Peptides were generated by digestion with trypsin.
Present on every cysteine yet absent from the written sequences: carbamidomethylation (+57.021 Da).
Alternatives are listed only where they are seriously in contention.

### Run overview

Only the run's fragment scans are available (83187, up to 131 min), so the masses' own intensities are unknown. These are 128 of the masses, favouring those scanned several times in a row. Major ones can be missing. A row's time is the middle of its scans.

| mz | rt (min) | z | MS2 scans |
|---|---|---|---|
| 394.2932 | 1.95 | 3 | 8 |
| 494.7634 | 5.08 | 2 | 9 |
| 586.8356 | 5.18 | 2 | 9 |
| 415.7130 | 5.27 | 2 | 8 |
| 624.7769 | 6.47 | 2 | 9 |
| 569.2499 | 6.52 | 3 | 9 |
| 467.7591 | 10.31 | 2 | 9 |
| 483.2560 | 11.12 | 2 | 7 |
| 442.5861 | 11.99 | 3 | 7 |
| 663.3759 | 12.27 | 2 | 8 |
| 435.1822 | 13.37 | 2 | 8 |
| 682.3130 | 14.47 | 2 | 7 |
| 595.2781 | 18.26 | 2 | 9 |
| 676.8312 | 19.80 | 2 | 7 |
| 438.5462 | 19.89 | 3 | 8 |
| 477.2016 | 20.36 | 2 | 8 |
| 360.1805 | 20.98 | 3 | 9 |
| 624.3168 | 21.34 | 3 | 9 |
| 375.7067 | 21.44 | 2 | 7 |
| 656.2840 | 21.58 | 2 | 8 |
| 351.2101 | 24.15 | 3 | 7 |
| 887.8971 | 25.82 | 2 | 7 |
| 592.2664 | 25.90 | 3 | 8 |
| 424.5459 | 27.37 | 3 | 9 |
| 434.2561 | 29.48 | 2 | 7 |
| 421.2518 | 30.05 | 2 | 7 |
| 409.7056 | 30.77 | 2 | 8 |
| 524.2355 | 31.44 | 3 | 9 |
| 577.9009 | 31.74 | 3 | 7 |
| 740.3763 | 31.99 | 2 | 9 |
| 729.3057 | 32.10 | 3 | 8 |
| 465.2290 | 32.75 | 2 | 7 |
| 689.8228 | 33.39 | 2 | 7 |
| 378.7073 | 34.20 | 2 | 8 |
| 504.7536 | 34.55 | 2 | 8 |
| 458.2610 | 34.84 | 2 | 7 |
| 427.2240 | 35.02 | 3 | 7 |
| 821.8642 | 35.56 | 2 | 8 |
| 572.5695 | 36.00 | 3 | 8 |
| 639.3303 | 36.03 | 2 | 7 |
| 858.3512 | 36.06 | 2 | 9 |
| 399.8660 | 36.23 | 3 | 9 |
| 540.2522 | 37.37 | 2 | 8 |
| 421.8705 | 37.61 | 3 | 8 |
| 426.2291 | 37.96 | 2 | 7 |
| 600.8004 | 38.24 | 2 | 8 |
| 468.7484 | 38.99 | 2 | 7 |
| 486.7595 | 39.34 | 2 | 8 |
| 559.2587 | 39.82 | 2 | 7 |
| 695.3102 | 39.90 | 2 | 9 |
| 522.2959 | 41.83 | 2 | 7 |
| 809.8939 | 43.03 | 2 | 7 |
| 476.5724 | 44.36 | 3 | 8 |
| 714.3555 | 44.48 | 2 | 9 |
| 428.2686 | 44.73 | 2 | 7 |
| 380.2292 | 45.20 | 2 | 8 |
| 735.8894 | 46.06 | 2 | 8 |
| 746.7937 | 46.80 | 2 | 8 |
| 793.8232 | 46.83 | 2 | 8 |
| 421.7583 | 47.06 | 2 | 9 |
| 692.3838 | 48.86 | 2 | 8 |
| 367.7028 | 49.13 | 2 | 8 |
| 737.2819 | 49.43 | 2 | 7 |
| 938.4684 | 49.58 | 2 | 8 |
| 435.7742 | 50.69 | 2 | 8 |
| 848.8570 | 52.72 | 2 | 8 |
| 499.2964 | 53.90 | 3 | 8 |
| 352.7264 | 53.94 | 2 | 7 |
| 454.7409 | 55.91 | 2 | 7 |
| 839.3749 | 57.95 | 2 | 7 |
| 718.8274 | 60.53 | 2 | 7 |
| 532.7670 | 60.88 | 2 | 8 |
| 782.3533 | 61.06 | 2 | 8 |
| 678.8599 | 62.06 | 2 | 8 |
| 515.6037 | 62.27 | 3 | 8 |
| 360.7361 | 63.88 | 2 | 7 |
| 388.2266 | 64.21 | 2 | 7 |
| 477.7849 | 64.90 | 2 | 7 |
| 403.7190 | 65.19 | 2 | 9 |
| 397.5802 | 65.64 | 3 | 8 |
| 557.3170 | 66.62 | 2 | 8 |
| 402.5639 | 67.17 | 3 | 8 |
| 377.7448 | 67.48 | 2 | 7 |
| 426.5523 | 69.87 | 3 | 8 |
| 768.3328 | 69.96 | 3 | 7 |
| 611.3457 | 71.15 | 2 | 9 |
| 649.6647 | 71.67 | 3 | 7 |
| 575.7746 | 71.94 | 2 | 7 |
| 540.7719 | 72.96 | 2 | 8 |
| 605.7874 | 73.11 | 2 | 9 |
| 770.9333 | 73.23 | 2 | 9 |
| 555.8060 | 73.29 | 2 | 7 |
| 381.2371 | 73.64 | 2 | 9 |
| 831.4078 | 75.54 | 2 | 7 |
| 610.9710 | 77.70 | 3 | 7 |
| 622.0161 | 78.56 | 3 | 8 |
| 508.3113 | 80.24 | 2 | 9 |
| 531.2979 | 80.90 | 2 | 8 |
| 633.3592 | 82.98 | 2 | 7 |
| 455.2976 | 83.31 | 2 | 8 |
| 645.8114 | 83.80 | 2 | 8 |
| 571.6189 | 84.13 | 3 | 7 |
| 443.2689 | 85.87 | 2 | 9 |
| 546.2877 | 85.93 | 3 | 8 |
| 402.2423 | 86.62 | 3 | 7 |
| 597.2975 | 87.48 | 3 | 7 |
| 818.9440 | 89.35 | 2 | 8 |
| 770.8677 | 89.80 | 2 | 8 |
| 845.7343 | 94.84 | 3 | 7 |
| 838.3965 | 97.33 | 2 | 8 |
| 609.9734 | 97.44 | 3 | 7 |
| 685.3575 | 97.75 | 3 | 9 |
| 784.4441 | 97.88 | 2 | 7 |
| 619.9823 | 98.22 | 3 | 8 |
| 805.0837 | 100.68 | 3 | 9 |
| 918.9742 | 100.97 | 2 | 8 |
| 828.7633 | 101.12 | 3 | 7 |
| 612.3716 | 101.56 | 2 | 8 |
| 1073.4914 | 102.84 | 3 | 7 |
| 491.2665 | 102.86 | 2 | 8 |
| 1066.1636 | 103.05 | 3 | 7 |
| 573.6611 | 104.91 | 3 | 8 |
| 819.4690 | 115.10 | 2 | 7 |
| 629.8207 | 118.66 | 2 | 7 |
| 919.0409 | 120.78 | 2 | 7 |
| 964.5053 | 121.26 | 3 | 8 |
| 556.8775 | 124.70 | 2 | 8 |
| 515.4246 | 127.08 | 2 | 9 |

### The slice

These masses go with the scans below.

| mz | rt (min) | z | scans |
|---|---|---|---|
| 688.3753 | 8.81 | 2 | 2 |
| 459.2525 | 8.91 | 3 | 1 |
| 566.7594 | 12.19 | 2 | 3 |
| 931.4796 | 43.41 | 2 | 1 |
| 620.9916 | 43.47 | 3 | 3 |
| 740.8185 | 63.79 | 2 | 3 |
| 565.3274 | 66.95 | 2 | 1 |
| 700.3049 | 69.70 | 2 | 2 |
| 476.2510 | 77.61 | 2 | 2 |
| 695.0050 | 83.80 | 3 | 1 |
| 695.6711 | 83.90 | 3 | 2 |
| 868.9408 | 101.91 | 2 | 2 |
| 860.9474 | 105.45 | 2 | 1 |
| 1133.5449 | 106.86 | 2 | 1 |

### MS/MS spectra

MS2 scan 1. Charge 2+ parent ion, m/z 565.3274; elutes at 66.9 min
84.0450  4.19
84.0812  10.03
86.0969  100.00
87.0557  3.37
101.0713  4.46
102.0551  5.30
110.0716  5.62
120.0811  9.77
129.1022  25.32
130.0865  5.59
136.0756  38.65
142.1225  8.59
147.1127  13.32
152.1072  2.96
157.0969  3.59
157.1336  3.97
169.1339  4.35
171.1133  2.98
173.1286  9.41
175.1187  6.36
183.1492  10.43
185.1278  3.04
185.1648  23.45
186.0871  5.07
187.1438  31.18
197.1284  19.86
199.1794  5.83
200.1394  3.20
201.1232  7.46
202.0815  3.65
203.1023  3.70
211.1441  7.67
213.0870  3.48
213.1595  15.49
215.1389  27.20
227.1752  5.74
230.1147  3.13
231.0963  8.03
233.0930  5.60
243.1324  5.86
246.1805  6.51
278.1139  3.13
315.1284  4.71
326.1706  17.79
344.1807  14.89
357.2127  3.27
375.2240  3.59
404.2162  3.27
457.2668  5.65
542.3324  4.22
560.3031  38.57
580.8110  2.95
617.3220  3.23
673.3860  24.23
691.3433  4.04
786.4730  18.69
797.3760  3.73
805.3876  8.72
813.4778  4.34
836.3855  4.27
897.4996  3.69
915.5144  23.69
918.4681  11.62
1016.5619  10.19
Ranking:
#1 LTELLGQEVK 99%
Ions assigned:
* 84.0450 = immonium E-H2O
* 84.0812 = immonium K-NH3
* 86.0969 = immonium L/I
* 101.0713 = immonium Q
* 102.0551 = immonium E
* 129.1022 = y(1)-H2O+
* 130.0865 = y(1)-NH3+
* 147.1127 = y(1)+
* 171.1133 = internal LG
* 186.0871 = internal GQ
* 187.1438 = a(2)+
* 197.1284 = b(2)-H2O+
* 199.1794 = internal LL-CO
* 203.1023 = internal TE-CO
* 213.0870 = internal TE-H2O
* 215.1389 = b(2)+
* 227.1752 = internal LL
* 231.0963 = internal TE
* 243.1324 = internal EL
* 246.1805 = y(2)+
* 315.1284 = internal GQE
* 326.1706 = b(3)-H2O+
* 344.1807 = b(3)+
* 357.2127 = y(3)-H2O+
* 375.2240 = y(3)+
* 457.2668 = b(4)+
* 560.3031 = y(5)+
* 673.3860 = y(6)+
* 786.4730 = y(7)+
* 897.4996 = y(8)-H2O+
* 915.5144 = y(8)+
* 1016.5619 = y(9)+
Likely interfering peptide: IVINMGVGEAK (2+, m/z 565.82): b(2)+ 213.1595, y(4)+ 404.2162, y(7)+ 691.3433, y(8)+ 805.3876, y(9)+ 918.4681

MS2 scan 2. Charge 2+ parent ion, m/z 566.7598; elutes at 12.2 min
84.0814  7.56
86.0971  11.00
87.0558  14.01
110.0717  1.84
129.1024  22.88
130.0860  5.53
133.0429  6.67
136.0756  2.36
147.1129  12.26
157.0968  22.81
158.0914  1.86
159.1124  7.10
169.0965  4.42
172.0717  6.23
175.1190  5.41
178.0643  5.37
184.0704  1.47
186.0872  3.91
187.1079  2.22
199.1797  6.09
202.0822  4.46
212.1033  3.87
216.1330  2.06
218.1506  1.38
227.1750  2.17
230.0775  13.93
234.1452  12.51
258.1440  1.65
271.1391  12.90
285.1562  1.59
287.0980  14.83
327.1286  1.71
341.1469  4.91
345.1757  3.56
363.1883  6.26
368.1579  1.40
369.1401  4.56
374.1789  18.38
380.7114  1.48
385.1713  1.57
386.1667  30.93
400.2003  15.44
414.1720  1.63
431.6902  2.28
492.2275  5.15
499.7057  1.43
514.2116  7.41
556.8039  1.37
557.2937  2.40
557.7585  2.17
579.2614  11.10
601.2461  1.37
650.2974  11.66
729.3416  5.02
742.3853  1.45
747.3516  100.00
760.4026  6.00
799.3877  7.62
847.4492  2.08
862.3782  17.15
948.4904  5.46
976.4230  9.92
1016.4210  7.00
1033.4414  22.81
Ranking:
#1 VGNDPASEESK 99%
Ions assigned:
* 84.0814 = immonium K-NH3
* 87.0558 = immonium N
* 129.1024 = a(2)+
* 130.0860 = y(1)-NH3+
* 147.1129 = y(1)+
* 157.0968 = b(2)+
* 169.0965 = internal PA
* 172.0717 = internal GN
* 202.0822 = internal ND-CO
* 216.1330 = y(2)-H2O+
* 230.0775 = internal ND
* 234.1452 = y(2)+
* 271.1391 = b(3)+
* 287.0980 = internal GND
* 327.1286 = internal NDP
* 345.1757 = y(3)-H2O+
* 363.1883 = y(3)+
* 368.1579 = b(4)-H2O+
* 369.1401 = b(4)-NH3+
* 374.1789 = y(7)++
* 385.1713 = internal PASE
* 386.1667 = b(4)+
* 431.6902 = y(8)++
* 492.2275 = y(4)+
* 514.2116 = internal PASEE
* 557.7585 = p-H2O++
* 579.2614 = y(5)+
* 601.2461 = internal PASEES
* 650.2974 = y(6)+
* 729.3416 = y(7)-H2O+
* 747.3516 = y(7)+
* 862.3782 = y(8)+
* 976.4230 = y(9)+
* 1016.4210 = y(10)-NH3+
* 1033.4414 = y(10)+

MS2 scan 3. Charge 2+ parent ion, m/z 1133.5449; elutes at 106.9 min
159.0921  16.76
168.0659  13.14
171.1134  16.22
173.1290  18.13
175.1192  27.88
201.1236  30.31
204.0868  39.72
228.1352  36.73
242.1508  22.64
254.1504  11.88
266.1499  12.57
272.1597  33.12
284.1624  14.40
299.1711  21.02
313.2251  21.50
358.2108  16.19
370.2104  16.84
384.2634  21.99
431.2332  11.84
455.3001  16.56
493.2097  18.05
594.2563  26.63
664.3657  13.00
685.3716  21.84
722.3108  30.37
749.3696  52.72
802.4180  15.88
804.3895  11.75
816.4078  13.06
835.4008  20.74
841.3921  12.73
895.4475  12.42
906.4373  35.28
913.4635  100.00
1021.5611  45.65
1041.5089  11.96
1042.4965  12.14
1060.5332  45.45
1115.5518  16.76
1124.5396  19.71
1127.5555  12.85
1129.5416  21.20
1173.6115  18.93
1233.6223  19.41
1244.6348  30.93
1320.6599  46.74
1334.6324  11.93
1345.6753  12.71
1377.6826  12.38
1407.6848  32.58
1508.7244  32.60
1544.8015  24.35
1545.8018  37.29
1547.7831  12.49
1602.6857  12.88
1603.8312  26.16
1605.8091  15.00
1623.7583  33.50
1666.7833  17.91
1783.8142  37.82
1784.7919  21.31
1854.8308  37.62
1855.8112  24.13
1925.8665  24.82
Ranking:
#1 GLGLAACDTSSVLDALNDCVSK 90%
Ions assigned:
* 171.1134 = b(2)+
* 228.1352 = b(3)+
* 242.1508 = internal GLA
* 299.1711 = internal ALN
* 722.3108 = y(6)+
* 835.4008 = y(7)+
* 841.3921 = b(9)-H2O+
* 906.4373 = y(8)+
* 1124.5396 = p-H2O++
* 1233.6223 = y(11)+
* 1320.6599 = y(12)+
* 1407.6848 = y(13)+
* 1508.7244 = y(14)+
* 1623.7583 = y(15)+
* 1854.8308 = y(17)+
* 1925.8665 = y(18)+

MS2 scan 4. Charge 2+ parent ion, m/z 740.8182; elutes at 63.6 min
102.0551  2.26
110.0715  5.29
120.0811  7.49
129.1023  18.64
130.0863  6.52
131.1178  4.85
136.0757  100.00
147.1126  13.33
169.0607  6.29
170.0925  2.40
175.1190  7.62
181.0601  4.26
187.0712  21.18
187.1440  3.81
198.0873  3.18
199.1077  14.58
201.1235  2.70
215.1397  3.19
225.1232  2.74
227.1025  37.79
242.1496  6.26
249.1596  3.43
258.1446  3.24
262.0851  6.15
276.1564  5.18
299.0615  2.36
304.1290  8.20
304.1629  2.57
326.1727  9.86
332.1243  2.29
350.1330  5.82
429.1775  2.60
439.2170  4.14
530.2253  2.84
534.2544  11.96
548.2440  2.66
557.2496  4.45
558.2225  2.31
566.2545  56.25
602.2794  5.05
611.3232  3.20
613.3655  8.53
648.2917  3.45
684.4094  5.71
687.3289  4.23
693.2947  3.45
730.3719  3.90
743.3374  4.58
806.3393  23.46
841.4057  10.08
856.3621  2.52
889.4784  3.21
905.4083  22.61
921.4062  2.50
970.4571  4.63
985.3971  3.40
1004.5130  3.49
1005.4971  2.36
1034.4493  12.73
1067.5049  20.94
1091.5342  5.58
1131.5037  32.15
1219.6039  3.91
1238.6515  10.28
Ranking:
#1 EGYPEVGM[+15.9949]YYEK 99%
Ions assigned:
* 102.0551 = a(1)+
* 129.1023 = y(1)-H2O+
* 130.0863 = y(1)-NH3+
* 136.0757 = immonium Y
* 147.1126 = y(1)+
* 169.0607 = b(2)-H2O+
* 187.0712 = b(2)+
* 199.1077 = internal PE-CO
* 227.1025 = internal PE
* 258.1446 = y(2)-H2O+
* 276.1564 = y(2)+
* 326.1727 = internal PEV
* 332.1243 = b(3)-H2O+
* 350.1330 = b(3)+
* 429.1775 = b(4)-H2O+
* 439.2170 = y(3)+
* 530.2253 = internal PEVGM[+15.9949]
* 534.2544 = y(9)-CH4SO++
* 557.2496 = y(9)-H2O++
* 558.2225 = b(5)-H2O+
* 566.2545 = y(9)++
* 602.2794 = y(4)+
* 693.2947 = internal PEVGM[+15.9949]Y
* 806.3393 = y(6)+
* 841.4057 = y(7)-CH4SO+
* 905.4083 = y(7)+
* 970.4571 = y(8)-CH4SO+
* 1034.4493 = y(8)+
* 1067.5049 = y(9)-CH4SO+
* 1131.5037 = y(9)+

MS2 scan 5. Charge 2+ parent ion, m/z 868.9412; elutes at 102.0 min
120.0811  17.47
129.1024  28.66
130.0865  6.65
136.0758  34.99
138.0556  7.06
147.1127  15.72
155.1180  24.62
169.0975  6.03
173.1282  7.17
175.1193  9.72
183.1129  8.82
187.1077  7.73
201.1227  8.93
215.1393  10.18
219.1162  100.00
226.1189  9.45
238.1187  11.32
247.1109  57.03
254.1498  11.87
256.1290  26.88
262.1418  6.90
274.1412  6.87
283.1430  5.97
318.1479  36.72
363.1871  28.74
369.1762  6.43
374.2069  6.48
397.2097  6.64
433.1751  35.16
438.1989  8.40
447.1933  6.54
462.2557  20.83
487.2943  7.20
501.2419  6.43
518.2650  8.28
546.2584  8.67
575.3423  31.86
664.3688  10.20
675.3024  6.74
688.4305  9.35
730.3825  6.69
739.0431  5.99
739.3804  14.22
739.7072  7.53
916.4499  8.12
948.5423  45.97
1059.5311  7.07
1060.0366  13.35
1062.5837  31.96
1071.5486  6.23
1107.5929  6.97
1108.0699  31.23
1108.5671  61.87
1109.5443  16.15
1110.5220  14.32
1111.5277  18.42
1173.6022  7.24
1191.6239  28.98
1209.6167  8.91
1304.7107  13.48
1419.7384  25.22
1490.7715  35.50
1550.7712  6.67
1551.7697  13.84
Ranking:
#1 M[+15.9949]VADLENPYILVTDK 99%
Ions assigned:
* 129.1024 = y(1)-H2O+
* 130.0865 = y(1)-NH3+
* 136.0758 = immonium Y
* 147.1127 = y(1)+
* 173.1282 = internal VT-CO
* 183.1129 = b(2)-CH4SO+
* 201.1227 = internal VT
* 219.1162 = a(2)+
* 247.1109 = b(2)+
* 254.1498 = b(3)-CH4SO+
* 262.1418 = y(2)+
* 318.1479 = b(3)+
* 363.1871 = y(3)+
* 369.1762 = b(4)-CH4SO+
* 374.2069 = internal PYI
* 433.1751 = b(4)+
* 462.2557 = y(4)+
* 487.2943 = internal PYIL
* 518.2650 = a(5)+
* 546.2584 = b(5)+
* 575.3423 = y(5)+
* 675.3024 = b(6)+
* 688.4305 = y(6)+
* 948.5423 = y(8)+
* 1062.5837 = y(9)+
* 1191.6239 = y(10)+
* 1304.7107 = y(11)+
* 1419.7384 = y(12)+
* 1490.7715 = y(13)+

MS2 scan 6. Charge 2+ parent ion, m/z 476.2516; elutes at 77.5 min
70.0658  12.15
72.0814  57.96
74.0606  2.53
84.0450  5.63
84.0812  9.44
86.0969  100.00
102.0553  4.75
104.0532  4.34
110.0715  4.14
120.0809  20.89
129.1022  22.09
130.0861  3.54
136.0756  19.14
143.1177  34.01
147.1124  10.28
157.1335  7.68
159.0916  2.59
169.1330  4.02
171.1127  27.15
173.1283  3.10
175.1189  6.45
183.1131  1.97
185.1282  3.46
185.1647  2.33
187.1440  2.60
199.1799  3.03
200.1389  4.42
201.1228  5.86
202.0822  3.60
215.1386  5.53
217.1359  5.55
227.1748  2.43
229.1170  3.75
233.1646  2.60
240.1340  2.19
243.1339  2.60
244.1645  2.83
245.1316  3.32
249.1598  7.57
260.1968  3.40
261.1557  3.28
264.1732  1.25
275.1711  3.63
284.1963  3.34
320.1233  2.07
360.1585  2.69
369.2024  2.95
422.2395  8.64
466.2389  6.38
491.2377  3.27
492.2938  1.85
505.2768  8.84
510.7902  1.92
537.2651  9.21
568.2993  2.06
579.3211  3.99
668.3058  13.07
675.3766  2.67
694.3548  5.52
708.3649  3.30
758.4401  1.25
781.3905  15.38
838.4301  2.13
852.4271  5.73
Ranking:
#1 VALMDFGAK 99%
Ions assigned:
* 72.0814 = immonium V
* 84.0812 = immonium K-NH3
* 86.0969 = immonium L/I
* 104.0532 = immonium M
* 120.0809 = immonium F
* 129.1022 = y(1)-H2O+
* 130.0861 = y(1)-NH3+
* 143.1177 = a(2)+
* 147.1124 = y(1)+
* 157.1335 = internal AL-CO
* 171.1127 = b(2)+
* 185.1282 = internal AL
* 200.1389 = y(2)-H2O+
* 201.1228 = y(2)-NH3+
* 217.1359 = internal LM-CO
* 245.1316 = internal LM
* 275.1711 = y(3)+
* 284.1963 = b(3)+
* 320.1233 = internal DFG
* 360.1585 = internal LMD
* 422.2395 = y(4)+
* 537.2651 = y(5)+
* 668.3058 = y(6)+
* 781.3905 = y(7)+
* 852.4271 = y(8)+

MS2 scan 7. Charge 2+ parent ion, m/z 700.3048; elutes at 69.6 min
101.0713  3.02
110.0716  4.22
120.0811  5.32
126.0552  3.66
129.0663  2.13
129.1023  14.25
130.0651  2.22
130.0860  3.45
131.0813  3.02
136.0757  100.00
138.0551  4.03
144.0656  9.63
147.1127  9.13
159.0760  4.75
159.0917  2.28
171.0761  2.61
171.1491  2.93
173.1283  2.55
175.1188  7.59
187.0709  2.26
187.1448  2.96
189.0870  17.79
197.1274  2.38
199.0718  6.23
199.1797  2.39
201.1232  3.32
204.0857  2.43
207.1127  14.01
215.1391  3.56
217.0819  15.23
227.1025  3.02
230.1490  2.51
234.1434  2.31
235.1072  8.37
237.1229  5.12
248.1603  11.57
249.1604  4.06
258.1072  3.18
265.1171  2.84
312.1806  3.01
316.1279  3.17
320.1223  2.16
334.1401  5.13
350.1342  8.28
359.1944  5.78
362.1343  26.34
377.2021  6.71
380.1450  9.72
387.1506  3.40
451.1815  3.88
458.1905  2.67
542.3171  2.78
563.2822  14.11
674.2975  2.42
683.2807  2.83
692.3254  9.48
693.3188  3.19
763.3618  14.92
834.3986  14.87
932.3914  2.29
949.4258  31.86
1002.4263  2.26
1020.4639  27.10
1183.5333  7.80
Ranking:
#1 DTYADAAEWETK 99%
Ions assigned:
* 129.1023 = y(1)-H2O+
* 130.0860 = y(1)-NH3+
* 136.0757 = immonium Y
* 147.1127 = y(1)+
* 159.0760 = internal AD-CO
* 159.0917 = immonium W
* 187.0709 = internal AD
* 189.0870 = a(2)+
* 199.0718 = b(2)-H2O+
* 207.1127 = internal YA-CO
* 217.0819 = b(2)+
* 230.1490 = y(2)-H2O+
* 235.1072 = internal YA
* 237.1229 = internal TY-CO
* 248.1603 = y(2)+
* 258.1072 = internal ADA
* 265.1171 = internal TY
* 316.1279 = internal EW
* 350.1342 = internal YAD
* 359.1944 = y(3)-H2O+
* 362.1343 = b(3)-H2O+
* 377.2021 = y(3)+
* 380.1450 = b(3)+
* 387.1506 = internal DAAE
* 451.1815 = b(4)+
* 563.2822 = y(4)+
* 692.3254 = y(5)+
* 763.3618 = y(6)+
* 834.3986 = y(7)+
* 932.3914 = y(8)-NH3+
* 949.4258 = y(8)+
* 1020.4639 = y(9)+
* 1183.5333 = y(10)+

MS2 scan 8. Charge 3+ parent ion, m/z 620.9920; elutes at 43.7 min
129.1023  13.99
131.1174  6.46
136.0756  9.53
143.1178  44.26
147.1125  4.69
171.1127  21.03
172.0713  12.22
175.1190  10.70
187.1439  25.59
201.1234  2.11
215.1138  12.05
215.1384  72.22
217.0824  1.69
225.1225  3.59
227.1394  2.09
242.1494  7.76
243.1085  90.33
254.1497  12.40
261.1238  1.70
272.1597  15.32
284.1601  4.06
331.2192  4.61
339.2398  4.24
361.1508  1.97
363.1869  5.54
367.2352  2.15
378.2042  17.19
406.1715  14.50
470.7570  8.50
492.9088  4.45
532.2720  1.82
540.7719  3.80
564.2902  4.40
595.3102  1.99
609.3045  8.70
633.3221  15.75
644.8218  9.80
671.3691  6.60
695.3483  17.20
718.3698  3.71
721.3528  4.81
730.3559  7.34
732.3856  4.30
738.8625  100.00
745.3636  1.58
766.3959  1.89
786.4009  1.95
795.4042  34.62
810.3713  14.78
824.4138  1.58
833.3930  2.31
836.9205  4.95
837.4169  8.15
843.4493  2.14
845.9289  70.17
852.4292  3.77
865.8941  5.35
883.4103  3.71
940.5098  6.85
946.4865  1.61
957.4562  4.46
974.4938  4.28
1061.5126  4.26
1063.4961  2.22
Ranking:
#1 GITISTAHVEYQTERR 99%
Ions assigned:
* 136.0756 = immonium Y
* 143.1178 = a(2)+
* 171.1127 = b(2)+
* 175.1190 = y(1)+
* 187.1439 = internal IT-CO
* 201.1234 = internal IS
* 215.1384 = internal IT
* 254.1497 = b(3)-H2O+
* 272.1597 = b(3)+
* 331.2192 = y(2)+
* 367.2352 = b(4)-H2O+
* 540.7719 = y(8)++
* 564.2902 = y(14)+++
* 609.3045 = y(9)++
* 644.8218 = y(10)++
* 695.3483 = y(11)++
* 730.3559 = y(12)-NH3++
* 738.8625 = y(12)++
* 786.4009 = y(13)-H2O++
* 795.4042 = y(13)++
* 836.9205 = y(14)-H2O++
* 837.4169 = y(14)-NH3++
* 845.9289 = y(14)++
* 852.4292 = y(6)+

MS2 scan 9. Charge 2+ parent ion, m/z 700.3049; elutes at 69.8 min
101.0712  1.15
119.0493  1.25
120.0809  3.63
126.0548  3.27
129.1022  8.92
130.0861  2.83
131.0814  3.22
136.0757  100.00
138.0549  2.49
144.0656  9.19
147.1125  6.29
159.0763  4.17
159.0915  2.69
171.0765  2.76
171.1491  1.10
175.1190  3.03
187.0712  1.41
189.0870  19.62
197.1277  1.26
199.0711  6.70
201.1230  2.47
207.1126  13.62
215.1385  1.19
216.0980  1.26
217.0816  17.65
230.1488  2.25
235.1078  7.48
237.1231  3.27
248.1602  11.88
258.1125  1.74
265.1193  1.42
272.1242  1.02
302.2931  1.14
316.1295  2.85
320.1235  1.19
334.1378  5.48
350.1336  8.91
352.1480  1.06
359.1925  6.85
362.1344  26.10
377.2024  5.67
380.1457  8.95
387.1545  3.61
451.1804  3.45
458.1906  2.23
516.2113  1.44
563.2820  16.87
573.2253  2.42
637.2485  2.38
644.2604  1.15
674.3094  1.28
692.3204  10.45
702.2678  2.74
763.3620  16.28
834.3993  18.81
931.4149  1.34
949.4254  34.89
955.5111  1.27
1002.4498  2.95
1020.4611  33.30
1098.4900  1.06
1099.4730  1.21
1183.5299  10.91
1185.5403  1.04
The same precursor as scan 7 and at about the same time. Shared peaks include scan 7's y(3)+, y(4)+, y(5)+, y(6)+, y(7)+, y(8)+, y(9)+ and y(10)+.
Ranking:
#1 DTYADAAEWETK 99%
Ions assigned:
* 129.1022 = y(1)-H2O+
* 130.0861 = y(1)-NH3+
* 136.0757 = immonium Y
* 147.1125 = y(1)+
* 159.0763 = internal AD-CO
* 159.0915 = immonium W
* 187.0712 = internal AD
* 189.0870 = a(2)+
* 199.0711 = b(2)-H2O+
* 207.1126 = internal YA-CO
* 217.0816 = b(2)+
* 230.1488 = y(2)-H2O+
* 235.1078 = internal YA
* 237.1231 = internal TY-CO
* 248.1602 = y(2)+
* 265.1193 = internal TY
* 272.1242 = internal AAE
* 316.1295 = internal EW
* 350.1336 = internal YAD
* 352.1480 = a(3)+
* 359.1925 = y(3)-H2O+
* 362.1344 = b(3)-H2O+
* 377.2024 = y(3)+
* 380.1457 = b(3)+
* 451.1804 = b(4)+
* 516.2113 = internal AEWE
* 563.2820 = y(4)+
* 637.2485 = b(6)+
* 674.3094 = y(5)-H2O+
* 692.3204 = y(5)+
* 763.3620 = y(6)+
* 834.3993 = y(7)+
* 931.4149 = y(8)-H2O+
* 949.4254 = y(8)+
* 1002.4498 = y(9)-H2O+
* 1020.4611 = y(9)+
* 1183.5299 = y(10)+

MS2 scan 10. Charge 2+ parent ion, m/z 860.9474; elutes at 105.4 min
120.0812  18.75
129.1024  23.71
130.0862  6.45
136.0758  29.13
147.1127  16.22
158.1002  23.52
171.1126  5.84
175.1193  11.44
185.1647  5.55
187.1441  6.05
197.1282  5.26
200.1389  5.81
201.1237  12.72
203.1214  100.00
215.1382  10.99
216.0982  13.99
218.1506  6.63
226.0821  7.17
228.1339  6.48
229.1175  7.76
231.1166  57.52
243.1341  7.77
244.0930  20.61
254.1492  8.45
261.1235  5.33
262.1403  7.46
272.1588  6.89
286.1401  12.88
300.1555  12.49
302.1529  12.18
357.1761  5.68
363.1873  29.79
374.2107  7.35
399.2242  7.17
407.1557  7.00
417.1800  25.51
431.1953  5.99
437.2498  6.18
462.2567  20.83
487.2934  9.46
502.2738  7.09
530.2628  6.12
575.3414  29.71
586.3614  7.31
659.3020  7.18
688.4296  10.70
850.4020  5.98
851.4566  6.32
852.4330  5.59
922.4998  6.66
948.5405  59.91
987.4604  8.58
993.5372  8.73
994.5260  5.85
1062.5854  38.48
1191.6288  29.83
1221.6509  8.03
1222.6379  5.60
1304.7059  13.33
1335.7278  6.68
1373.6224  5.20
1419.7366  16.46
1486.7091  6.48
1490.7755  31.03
Compared with scan 5, the neutral mass is about 15.99 Da lighter. Shared peaks include scan 5's y(5)+, y(6)+, y(8)+, y(9)+, y(10)+, y(11)+, y(12)+ and y(13)+. Moved by the same mass: that scan's b(2)+ to 231.1166, b(3)+ to 302.1529, b(4)+ to 417.1800, b(5)+ to 530.2628, b(6)+ to 659.3020.
Ranking:
#1 MVADLENPYILVTDK 99%
Ions assigned:
* 129.1024 = y(1)-H2O+
* 130.0862 = y(1)-NH3+
* 136.0758 = immonium Y
* 147.1127 = y(1)+
* 171.1126 = internal VA
* 201.1237 = internal VT
* 203.1214 = a(2)+
* 215.1382 = internal LE-CO
* 216.0982 = internal EN-CO
* 226.0821 = internal EN-H2O
* 229.1175 = internal DL
* 231.1166 = b(2)+
* 243.1341 = internal LE
* 244.0930 = internal EN
* 261.1235 = internal PY
* 262.1403 = y(2)+
* 286.1401 = internal VAD
* 300.1555 = internal ADL
* 302.1529 = b(3)+
* 357.1761 = internal LEN
* 363.1873 = y(3)+
* 374.2107 = internal PYI
* 399.2242 = internal VADL
* 417.1800 = b(4)+
* 462.2567 = y(4)+
* 487.2934 = internal PYIL
* 530.2628 = b(5)+
* 575.3414 = y(5)+
* 586.3614 = internal PYILV
* 659.3020 = b(6)+
* 688.4296 = y(6)+
* 852.4330 = p-NH3++
* 948.5405 = y(8)+
* 1062.5854 = y(9)+
* 1191.6288 = y(10)+
* 1304.7059 = y(11)+
* 1419.7366 = y(12)+
* 1490.7755 = y(13)+

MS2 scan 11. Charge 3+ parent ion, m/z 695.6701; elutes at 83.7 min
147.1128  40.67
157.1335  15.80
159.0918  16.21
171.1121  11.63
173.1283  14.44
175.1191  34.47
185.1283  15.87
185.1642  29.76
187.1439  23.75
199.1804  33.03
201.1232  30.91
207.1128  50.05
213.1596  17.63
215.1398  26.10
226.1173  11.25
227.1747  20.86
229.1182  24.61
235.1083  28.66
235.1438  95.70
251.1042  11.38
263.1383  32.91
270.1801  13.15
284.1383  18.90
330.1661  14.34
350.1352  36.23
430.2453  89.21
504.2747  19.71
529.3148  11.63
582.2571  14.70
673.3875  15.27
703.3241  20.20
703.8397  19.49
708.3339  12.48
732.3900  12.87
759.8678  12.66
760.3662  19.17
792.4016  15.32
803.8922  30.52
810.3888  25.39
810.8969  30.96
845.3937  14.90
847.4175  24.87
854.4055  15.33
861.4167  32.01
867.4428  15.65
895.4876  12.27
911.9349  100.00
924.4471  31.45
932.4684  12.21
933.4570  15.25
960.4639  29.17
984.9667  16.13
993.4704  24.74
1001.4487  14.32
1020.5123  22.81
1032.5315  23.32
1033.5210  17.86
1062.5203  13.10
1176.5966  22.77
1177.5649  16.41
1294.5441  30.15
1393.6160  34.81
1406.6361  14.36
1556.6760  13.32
Ranking:
#1 YADITIDEEGKDLDESLR with an M+3 precursor 99%
Ions assigned:
* 175.1191 = y(1)+
* 207.1128 = a(2)+
* 235.1083 = b(2)+
* 330.1661 = internal DIT
* 350.1352 = b(3)+
* 504.2747 = y(4)+
* 703.3241 = y(12)++
* 732.3900 = y(6)+
* 759.8678 = y(13)++
* 760.3662 = y(13)++ isotope
* 810.3888 = y(14)++
* 810.8969 = y(14)++ isotope
* 847.4175 = y(7)+
* 924.4471 = y(16)++
* 1032.5315 = y(9)+

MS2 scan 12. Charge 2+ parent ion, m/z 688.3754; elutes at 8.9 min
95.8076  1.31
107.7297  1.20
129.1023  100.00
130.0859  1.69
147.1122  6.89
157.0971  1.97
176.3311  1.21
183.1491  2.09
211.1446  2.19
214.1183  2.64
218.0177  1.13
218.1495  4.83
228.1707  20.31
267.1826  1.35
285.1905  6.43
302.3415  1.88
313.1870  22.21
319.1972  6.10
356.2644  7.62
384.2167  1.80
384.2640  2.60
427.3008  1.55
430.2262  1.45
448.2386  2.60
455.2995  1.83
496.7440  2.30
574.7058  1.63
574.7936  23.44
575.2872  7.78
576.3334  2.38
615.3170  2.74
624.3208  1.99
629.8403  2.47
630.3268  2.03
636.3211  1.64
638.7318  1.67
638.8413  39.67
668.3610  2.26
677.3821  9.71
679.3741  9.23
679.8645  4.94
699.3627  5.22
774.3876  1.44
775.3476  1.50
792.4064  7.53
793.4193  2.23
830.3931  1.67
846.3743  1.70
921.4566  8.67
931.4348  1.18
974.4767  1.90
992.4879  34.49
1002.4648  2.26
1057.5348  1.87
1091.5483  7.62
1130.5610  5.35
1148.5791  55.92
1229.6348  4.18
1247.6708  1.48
Ranking:
#1 VKGVAEDTKETAK 99%
Ions assigned:
* 129.1023 = y(1)-H2O+
* 130.0859 = y(1)-NH3+
* 147.1122 = y(1)+
* 157.0971 = internal GV
* 211.1446 = b(2)-NH3+
* 218.1495 = y(2)+
* 228.1707 = b(2)+
* 267.1826 = b(3)-H2O+
* 285.1905 = b(3)+
* 319.1972 = y(3)+
* 356.2644 = a(4)+
* 384.2640 = b(4)+
* 427.3008 = a(5)+
* 430.2262 = y(4)-H2O+
* 448.2386 = y(4)+
* 455.2995 = b(5)+
* 496.7440 = y(9)++
* 574.7936 = y(11)++
* 576.3334 = y(5)+
* 615.3170 = b(12)++
* 629.8403 = y(12)-H2O++
* 630.3268 = y(12)-NH3++
* 638.8413 = y(12)++
* 677.3821 = y(6)+
* 679.3741 = p-H2O++
* 679.8645 = p-NH3++
* 699.3627 = b(7)+
* 774.3876 = y(7)-H2O+
* 792.4064 = y(7)+
* 921.4566 = y(8)+
* 974.4767 = y(9)-H2O+
* 992.4879 = y(9)+
* 1057.5348 = b(10)+
* 1091.5483 = y(10)+
* 1130.5610 = y(11)-H2O+
* 1148.5791 = y(11)+
* 1229.6348 = b(12)+

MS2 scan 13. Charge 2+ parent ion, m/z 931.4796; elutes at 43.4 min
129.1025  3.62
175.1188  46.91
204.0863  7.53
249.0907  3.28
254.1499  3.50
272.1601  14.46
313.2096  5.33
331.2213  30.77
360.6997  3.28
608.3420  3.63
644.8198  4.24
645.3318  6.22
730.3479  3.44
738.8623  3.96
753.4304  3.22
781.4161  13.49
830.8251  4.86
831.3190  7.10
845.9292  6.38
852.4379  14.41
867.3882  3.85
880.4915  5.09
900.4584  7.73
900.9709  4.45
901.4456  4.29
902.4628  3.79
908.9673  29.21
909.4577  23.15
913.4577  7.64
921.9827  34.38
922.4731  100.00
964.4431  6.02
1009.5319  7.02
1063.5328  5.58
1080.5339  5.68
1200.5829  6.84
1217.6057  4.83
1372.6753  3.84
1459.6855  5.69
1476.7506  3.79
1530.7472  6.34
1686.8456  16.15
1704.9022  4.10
Ranking:
#1 GITISTAHVEYQTERR with an M+1 precursor 99%
Ions assigned:
* 175.1188 = y(1)+
* 254.1499 = b(3)-H2O+
* 272.1601 = b(3)+
* 313.2096 = y(2)-H2O+
* 331.2213 = y(2)+
* 644.8198 = y(10)++
* 730.3479 = y(12)-NH3++
* 738.8623 = y(12)++
* 753.4304 = a(8)+
* 781.4161 = b(8)+
* 845.9292 = y(14)++
* 852.4379 = y(6)+
* 880.4915 = b(9)+
* 902.4628 = y(15)++
* 921.9827 = p-H2O++
* 922.4731 = p-NH3++
* 964.4431 = y(7)-NH3+
* 1009.5319 = b(10)+
* 1063.5328 = y(8)-NH3+
* 1080.5339 = y(8)+
* 1200.5829 = y(9)-NH3+
* 1217.6057 = y(9)+
* 1372.6753 = y(11)-NH3+
* 1459.6855 = y(12)-NH3+
* 1530.7472 = b(14)+
* 1686.8456 = b(15)+

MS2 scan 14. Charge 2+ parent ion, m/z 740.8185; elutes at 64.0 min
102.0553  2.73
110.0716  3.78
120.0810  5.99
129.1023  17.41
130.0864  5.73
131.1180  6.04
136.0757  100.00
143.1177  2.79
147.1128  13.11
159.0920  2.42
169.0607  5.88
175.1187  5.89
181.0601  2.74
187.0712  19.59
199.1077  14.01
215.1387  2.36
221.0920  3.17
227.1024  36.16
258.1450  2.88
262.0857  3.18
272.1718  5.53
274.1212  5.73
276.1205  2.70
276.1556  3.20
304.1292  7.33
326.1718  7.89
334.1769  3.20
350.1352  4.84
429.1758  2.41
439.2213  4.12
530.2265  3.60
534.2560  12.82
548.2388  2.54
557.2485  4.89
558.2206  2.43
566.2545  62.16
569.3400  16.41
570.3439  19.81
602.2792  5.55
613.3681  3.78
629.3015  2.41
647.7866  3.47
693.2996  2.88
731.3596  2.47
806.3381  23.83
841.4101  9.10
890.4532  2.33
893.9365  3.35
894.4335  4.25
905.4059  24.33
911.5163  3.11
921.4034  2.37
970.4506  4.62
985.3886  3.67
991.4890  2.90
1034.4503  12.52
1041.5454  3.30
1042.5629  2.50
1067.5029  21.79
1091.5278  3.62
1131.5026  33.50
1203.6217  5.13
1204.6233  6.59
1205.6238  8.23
The same precursor as scan 4 and at about the same time. Shared peaks include that scan's y(2)+, y(3)+, y(4)+, y(6)+, y(7)+, y(8)+, y(9)+ and y(9)++.
Ranking:
#1 EGYPEVGM[+15.9949]YYEK 99%
Ions assigned:
* 102.0553 = a(1)+
* 129.1023 = y(1)-H2O+
* 130.0864 = y(1)-NH3+
* 136.0757 = immonium Y
* 147.1128 = y(1)+
* 169.0607 = b(2)-H2O+
* 187.0712 = b(2)+
* 199.1077 = internal PE-CO
* 221.0920 = internal GY
* 227.1024 = internal PE
* 258.1450 = y(2)-H2O+
* 276.1556 = y(2)+
* 326.1718 = internal PEV
* 350.1352 = b(3)+
* 429.1758 = b(4)-H2O+
* 439.2213 = y(3)+
* 530.2265 = internal PEVGM[+15.9949]
* 534.2560 = y(9)-CH4SO++
* 557.2485 = y(9)-H2O++
* 558.2206 = b(5)-H2O+
* 566.2545 = y(9)++
* 602.2792 = y(4)+
* 647.7866 = y(10)++
* 806.3381 = y(6)+
* 841.4101 = y(7)-CH4SO+
* 905.4059 = y(7)+
* 970.4506 = y(8)-CH4SO+
* 1034.4503 = y(8)+
* 1067.5029 = y(9)-CH4SO+
* 1131.5026 = y(9)+

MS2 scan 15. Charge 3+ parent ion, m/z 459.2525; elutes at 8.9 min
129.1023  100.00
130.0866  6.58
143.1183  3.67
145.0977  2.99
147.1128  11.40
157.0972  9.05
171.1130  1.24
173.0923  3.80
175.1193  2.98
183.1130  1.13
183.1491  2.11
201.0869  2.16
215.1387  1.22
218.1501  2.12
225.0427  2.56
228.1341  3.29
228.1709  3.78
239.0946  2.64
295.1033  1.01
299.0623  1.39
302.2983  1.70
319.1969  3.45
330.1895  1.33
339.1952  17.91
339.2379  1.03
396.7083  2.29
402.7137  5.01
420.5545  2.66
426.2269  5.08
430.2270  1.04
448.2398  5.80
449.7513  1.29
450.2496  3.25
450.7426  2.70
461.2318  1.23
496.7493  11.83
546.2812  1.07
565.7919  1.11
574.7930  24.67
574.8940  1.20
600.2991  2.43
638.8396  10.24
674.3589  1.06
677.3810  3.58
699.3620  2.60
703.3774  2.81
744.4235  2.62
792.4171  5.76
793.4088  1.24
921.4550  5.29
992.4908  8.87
Same neutral mass as scan 12, in a different charge state and at about the same time. The peaks in common include scan 12's y(4)+, y(6)+, y(7)+, y(8)+, y(9)+, y(9)++, y(11)++ and y(12)++.
Ranking:
#1 VKGVAEDTKETAK 99%
Ions assigned:
* 129.1023 = y(1)-H2O+
* 130.0866 = y(1)-NH3+
* 143.1183 = internal VA-CO
* 145.0977 = internal TA-CO
* 147.1128 = y(1)+
* 157.0972 = internal GV
* 171.1130 = internal VA
* 173.0923 = internal TA
* 201.0869 = internal AE
* 218.1501 = y(2)+
* 228.1341 = internal GVA
* 228.1709 = b(2)+
* 319.1969 = y(3)+
* 330.1895 = y(6)-H2O++
* 339.1952 = y(6)++
* 396.7083 = y(7)++
* 426.2269 = y(12)+++
* 430.2270 = y(4)-H2O+
* 448.2398 = y(4)+
* 461.2318 = y(8)++
* 496.7493 = y(9)++
* 546.2812 = y(10)++
* 565.7919 = y(11)-H2O++
* 574.7930 = y(11)++
* 638.8396 = y(12)++
* 677.3810 = y(6)+
* 699.3620 = b(7)+
* 792.4171 = y(7)+
* 921.4550 = y(8)+
* 992.4908 = y(9)+

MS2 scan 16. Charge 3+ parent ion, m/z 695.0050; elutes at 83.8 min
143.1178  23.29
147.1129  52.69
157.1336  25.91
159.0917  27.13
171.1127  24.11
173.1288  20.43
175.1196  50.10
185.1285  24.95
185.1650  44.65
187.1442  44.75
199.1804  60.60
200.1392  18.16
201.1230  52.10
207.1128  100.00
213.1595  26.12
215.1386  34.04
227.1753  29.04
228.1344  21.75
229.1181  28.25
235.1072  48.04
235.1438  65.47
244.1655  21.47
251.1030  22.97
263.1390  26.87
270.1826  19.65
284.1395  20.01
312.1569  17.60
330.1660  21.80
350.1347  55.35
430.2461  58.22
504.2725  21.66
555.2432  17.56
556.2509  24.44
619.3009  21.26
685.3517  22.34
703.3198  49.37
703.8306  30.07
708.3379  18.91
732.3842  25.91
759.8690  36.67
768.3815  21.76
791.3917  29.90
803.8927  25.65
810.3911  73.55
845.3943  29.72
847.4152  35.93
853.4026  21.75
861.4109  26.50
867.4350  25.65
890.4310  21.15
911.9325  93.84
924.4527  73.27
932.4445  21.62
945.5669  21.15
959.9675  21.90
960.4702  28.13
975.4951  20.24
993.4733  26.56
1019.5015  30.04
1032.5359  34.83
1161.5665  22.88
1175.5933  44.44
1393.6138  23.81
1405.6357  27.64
Ranking:
#1 YADITIDEEGKDLDESLR with an M+1 precursor 99%
Ions assigned:
* 175.1196 = y(1)+
* 207.1128 = a(2)+
* 235.1072 = b(2)+
* 312.1569 = internal DIT-H2O
* 330.1660 = internal DIT
* 350.1347 = b(3)+
* 504.2725 = y(4)+
* 619.3009 = y(5)+
* 703.3198 = y(12)++
* 732.3842 = y(6)+
* 759.8690 = y(13)++
* 810.3911 = y(14)++
* 845.3943 = b(15)-H2O++
* 847.4152 = y(7)+
* 924.4527 = y(16)++
* 959.9675 = y(17)++
* 960.4702 = y(17)++ isotope
* 975.4951 = y(8)+
* 1032.5359 = y(9)+
* 1161.5665 = y(10)+
* 1405.6357 = y(12)+

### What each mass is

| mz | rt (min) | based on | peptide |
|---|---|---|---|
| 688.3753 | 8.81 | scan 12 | VKGVAEDTKETAK |
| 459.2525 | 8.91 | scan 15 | VKGVAEDTKETAK |
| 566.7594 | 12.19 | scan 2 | VGNDPASEESK |
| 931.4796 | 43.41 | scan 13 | GITISTAHVEYQTERR with an M+1 precursor |
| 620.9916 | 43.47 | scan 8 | GITISTAHVEYQTERR |
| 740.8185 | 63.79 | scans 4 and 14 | EGYPEVGM[+15.9949]YYEK |
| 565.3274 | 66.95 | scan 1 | LTELLGQEVK |
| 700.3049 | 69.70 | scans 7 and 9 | DTYADAAEWETK |
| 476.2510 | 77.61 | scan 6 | VALMDFGAK |
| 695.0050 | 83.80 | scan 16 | YADITIDEEGKDLDESLR with an M+1 precursor |
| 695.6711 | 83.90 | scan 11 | YADITIDEEGKDLDESLR with an M+3 precursor |
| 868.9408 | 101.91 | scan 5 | M[+15.9949]VADLENPYILVTDK |
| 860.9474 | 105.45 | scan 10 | MVADLENPYILVTDK |
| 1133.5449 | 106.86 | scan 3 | GLGLAACDTSSVLDALNDCVSK |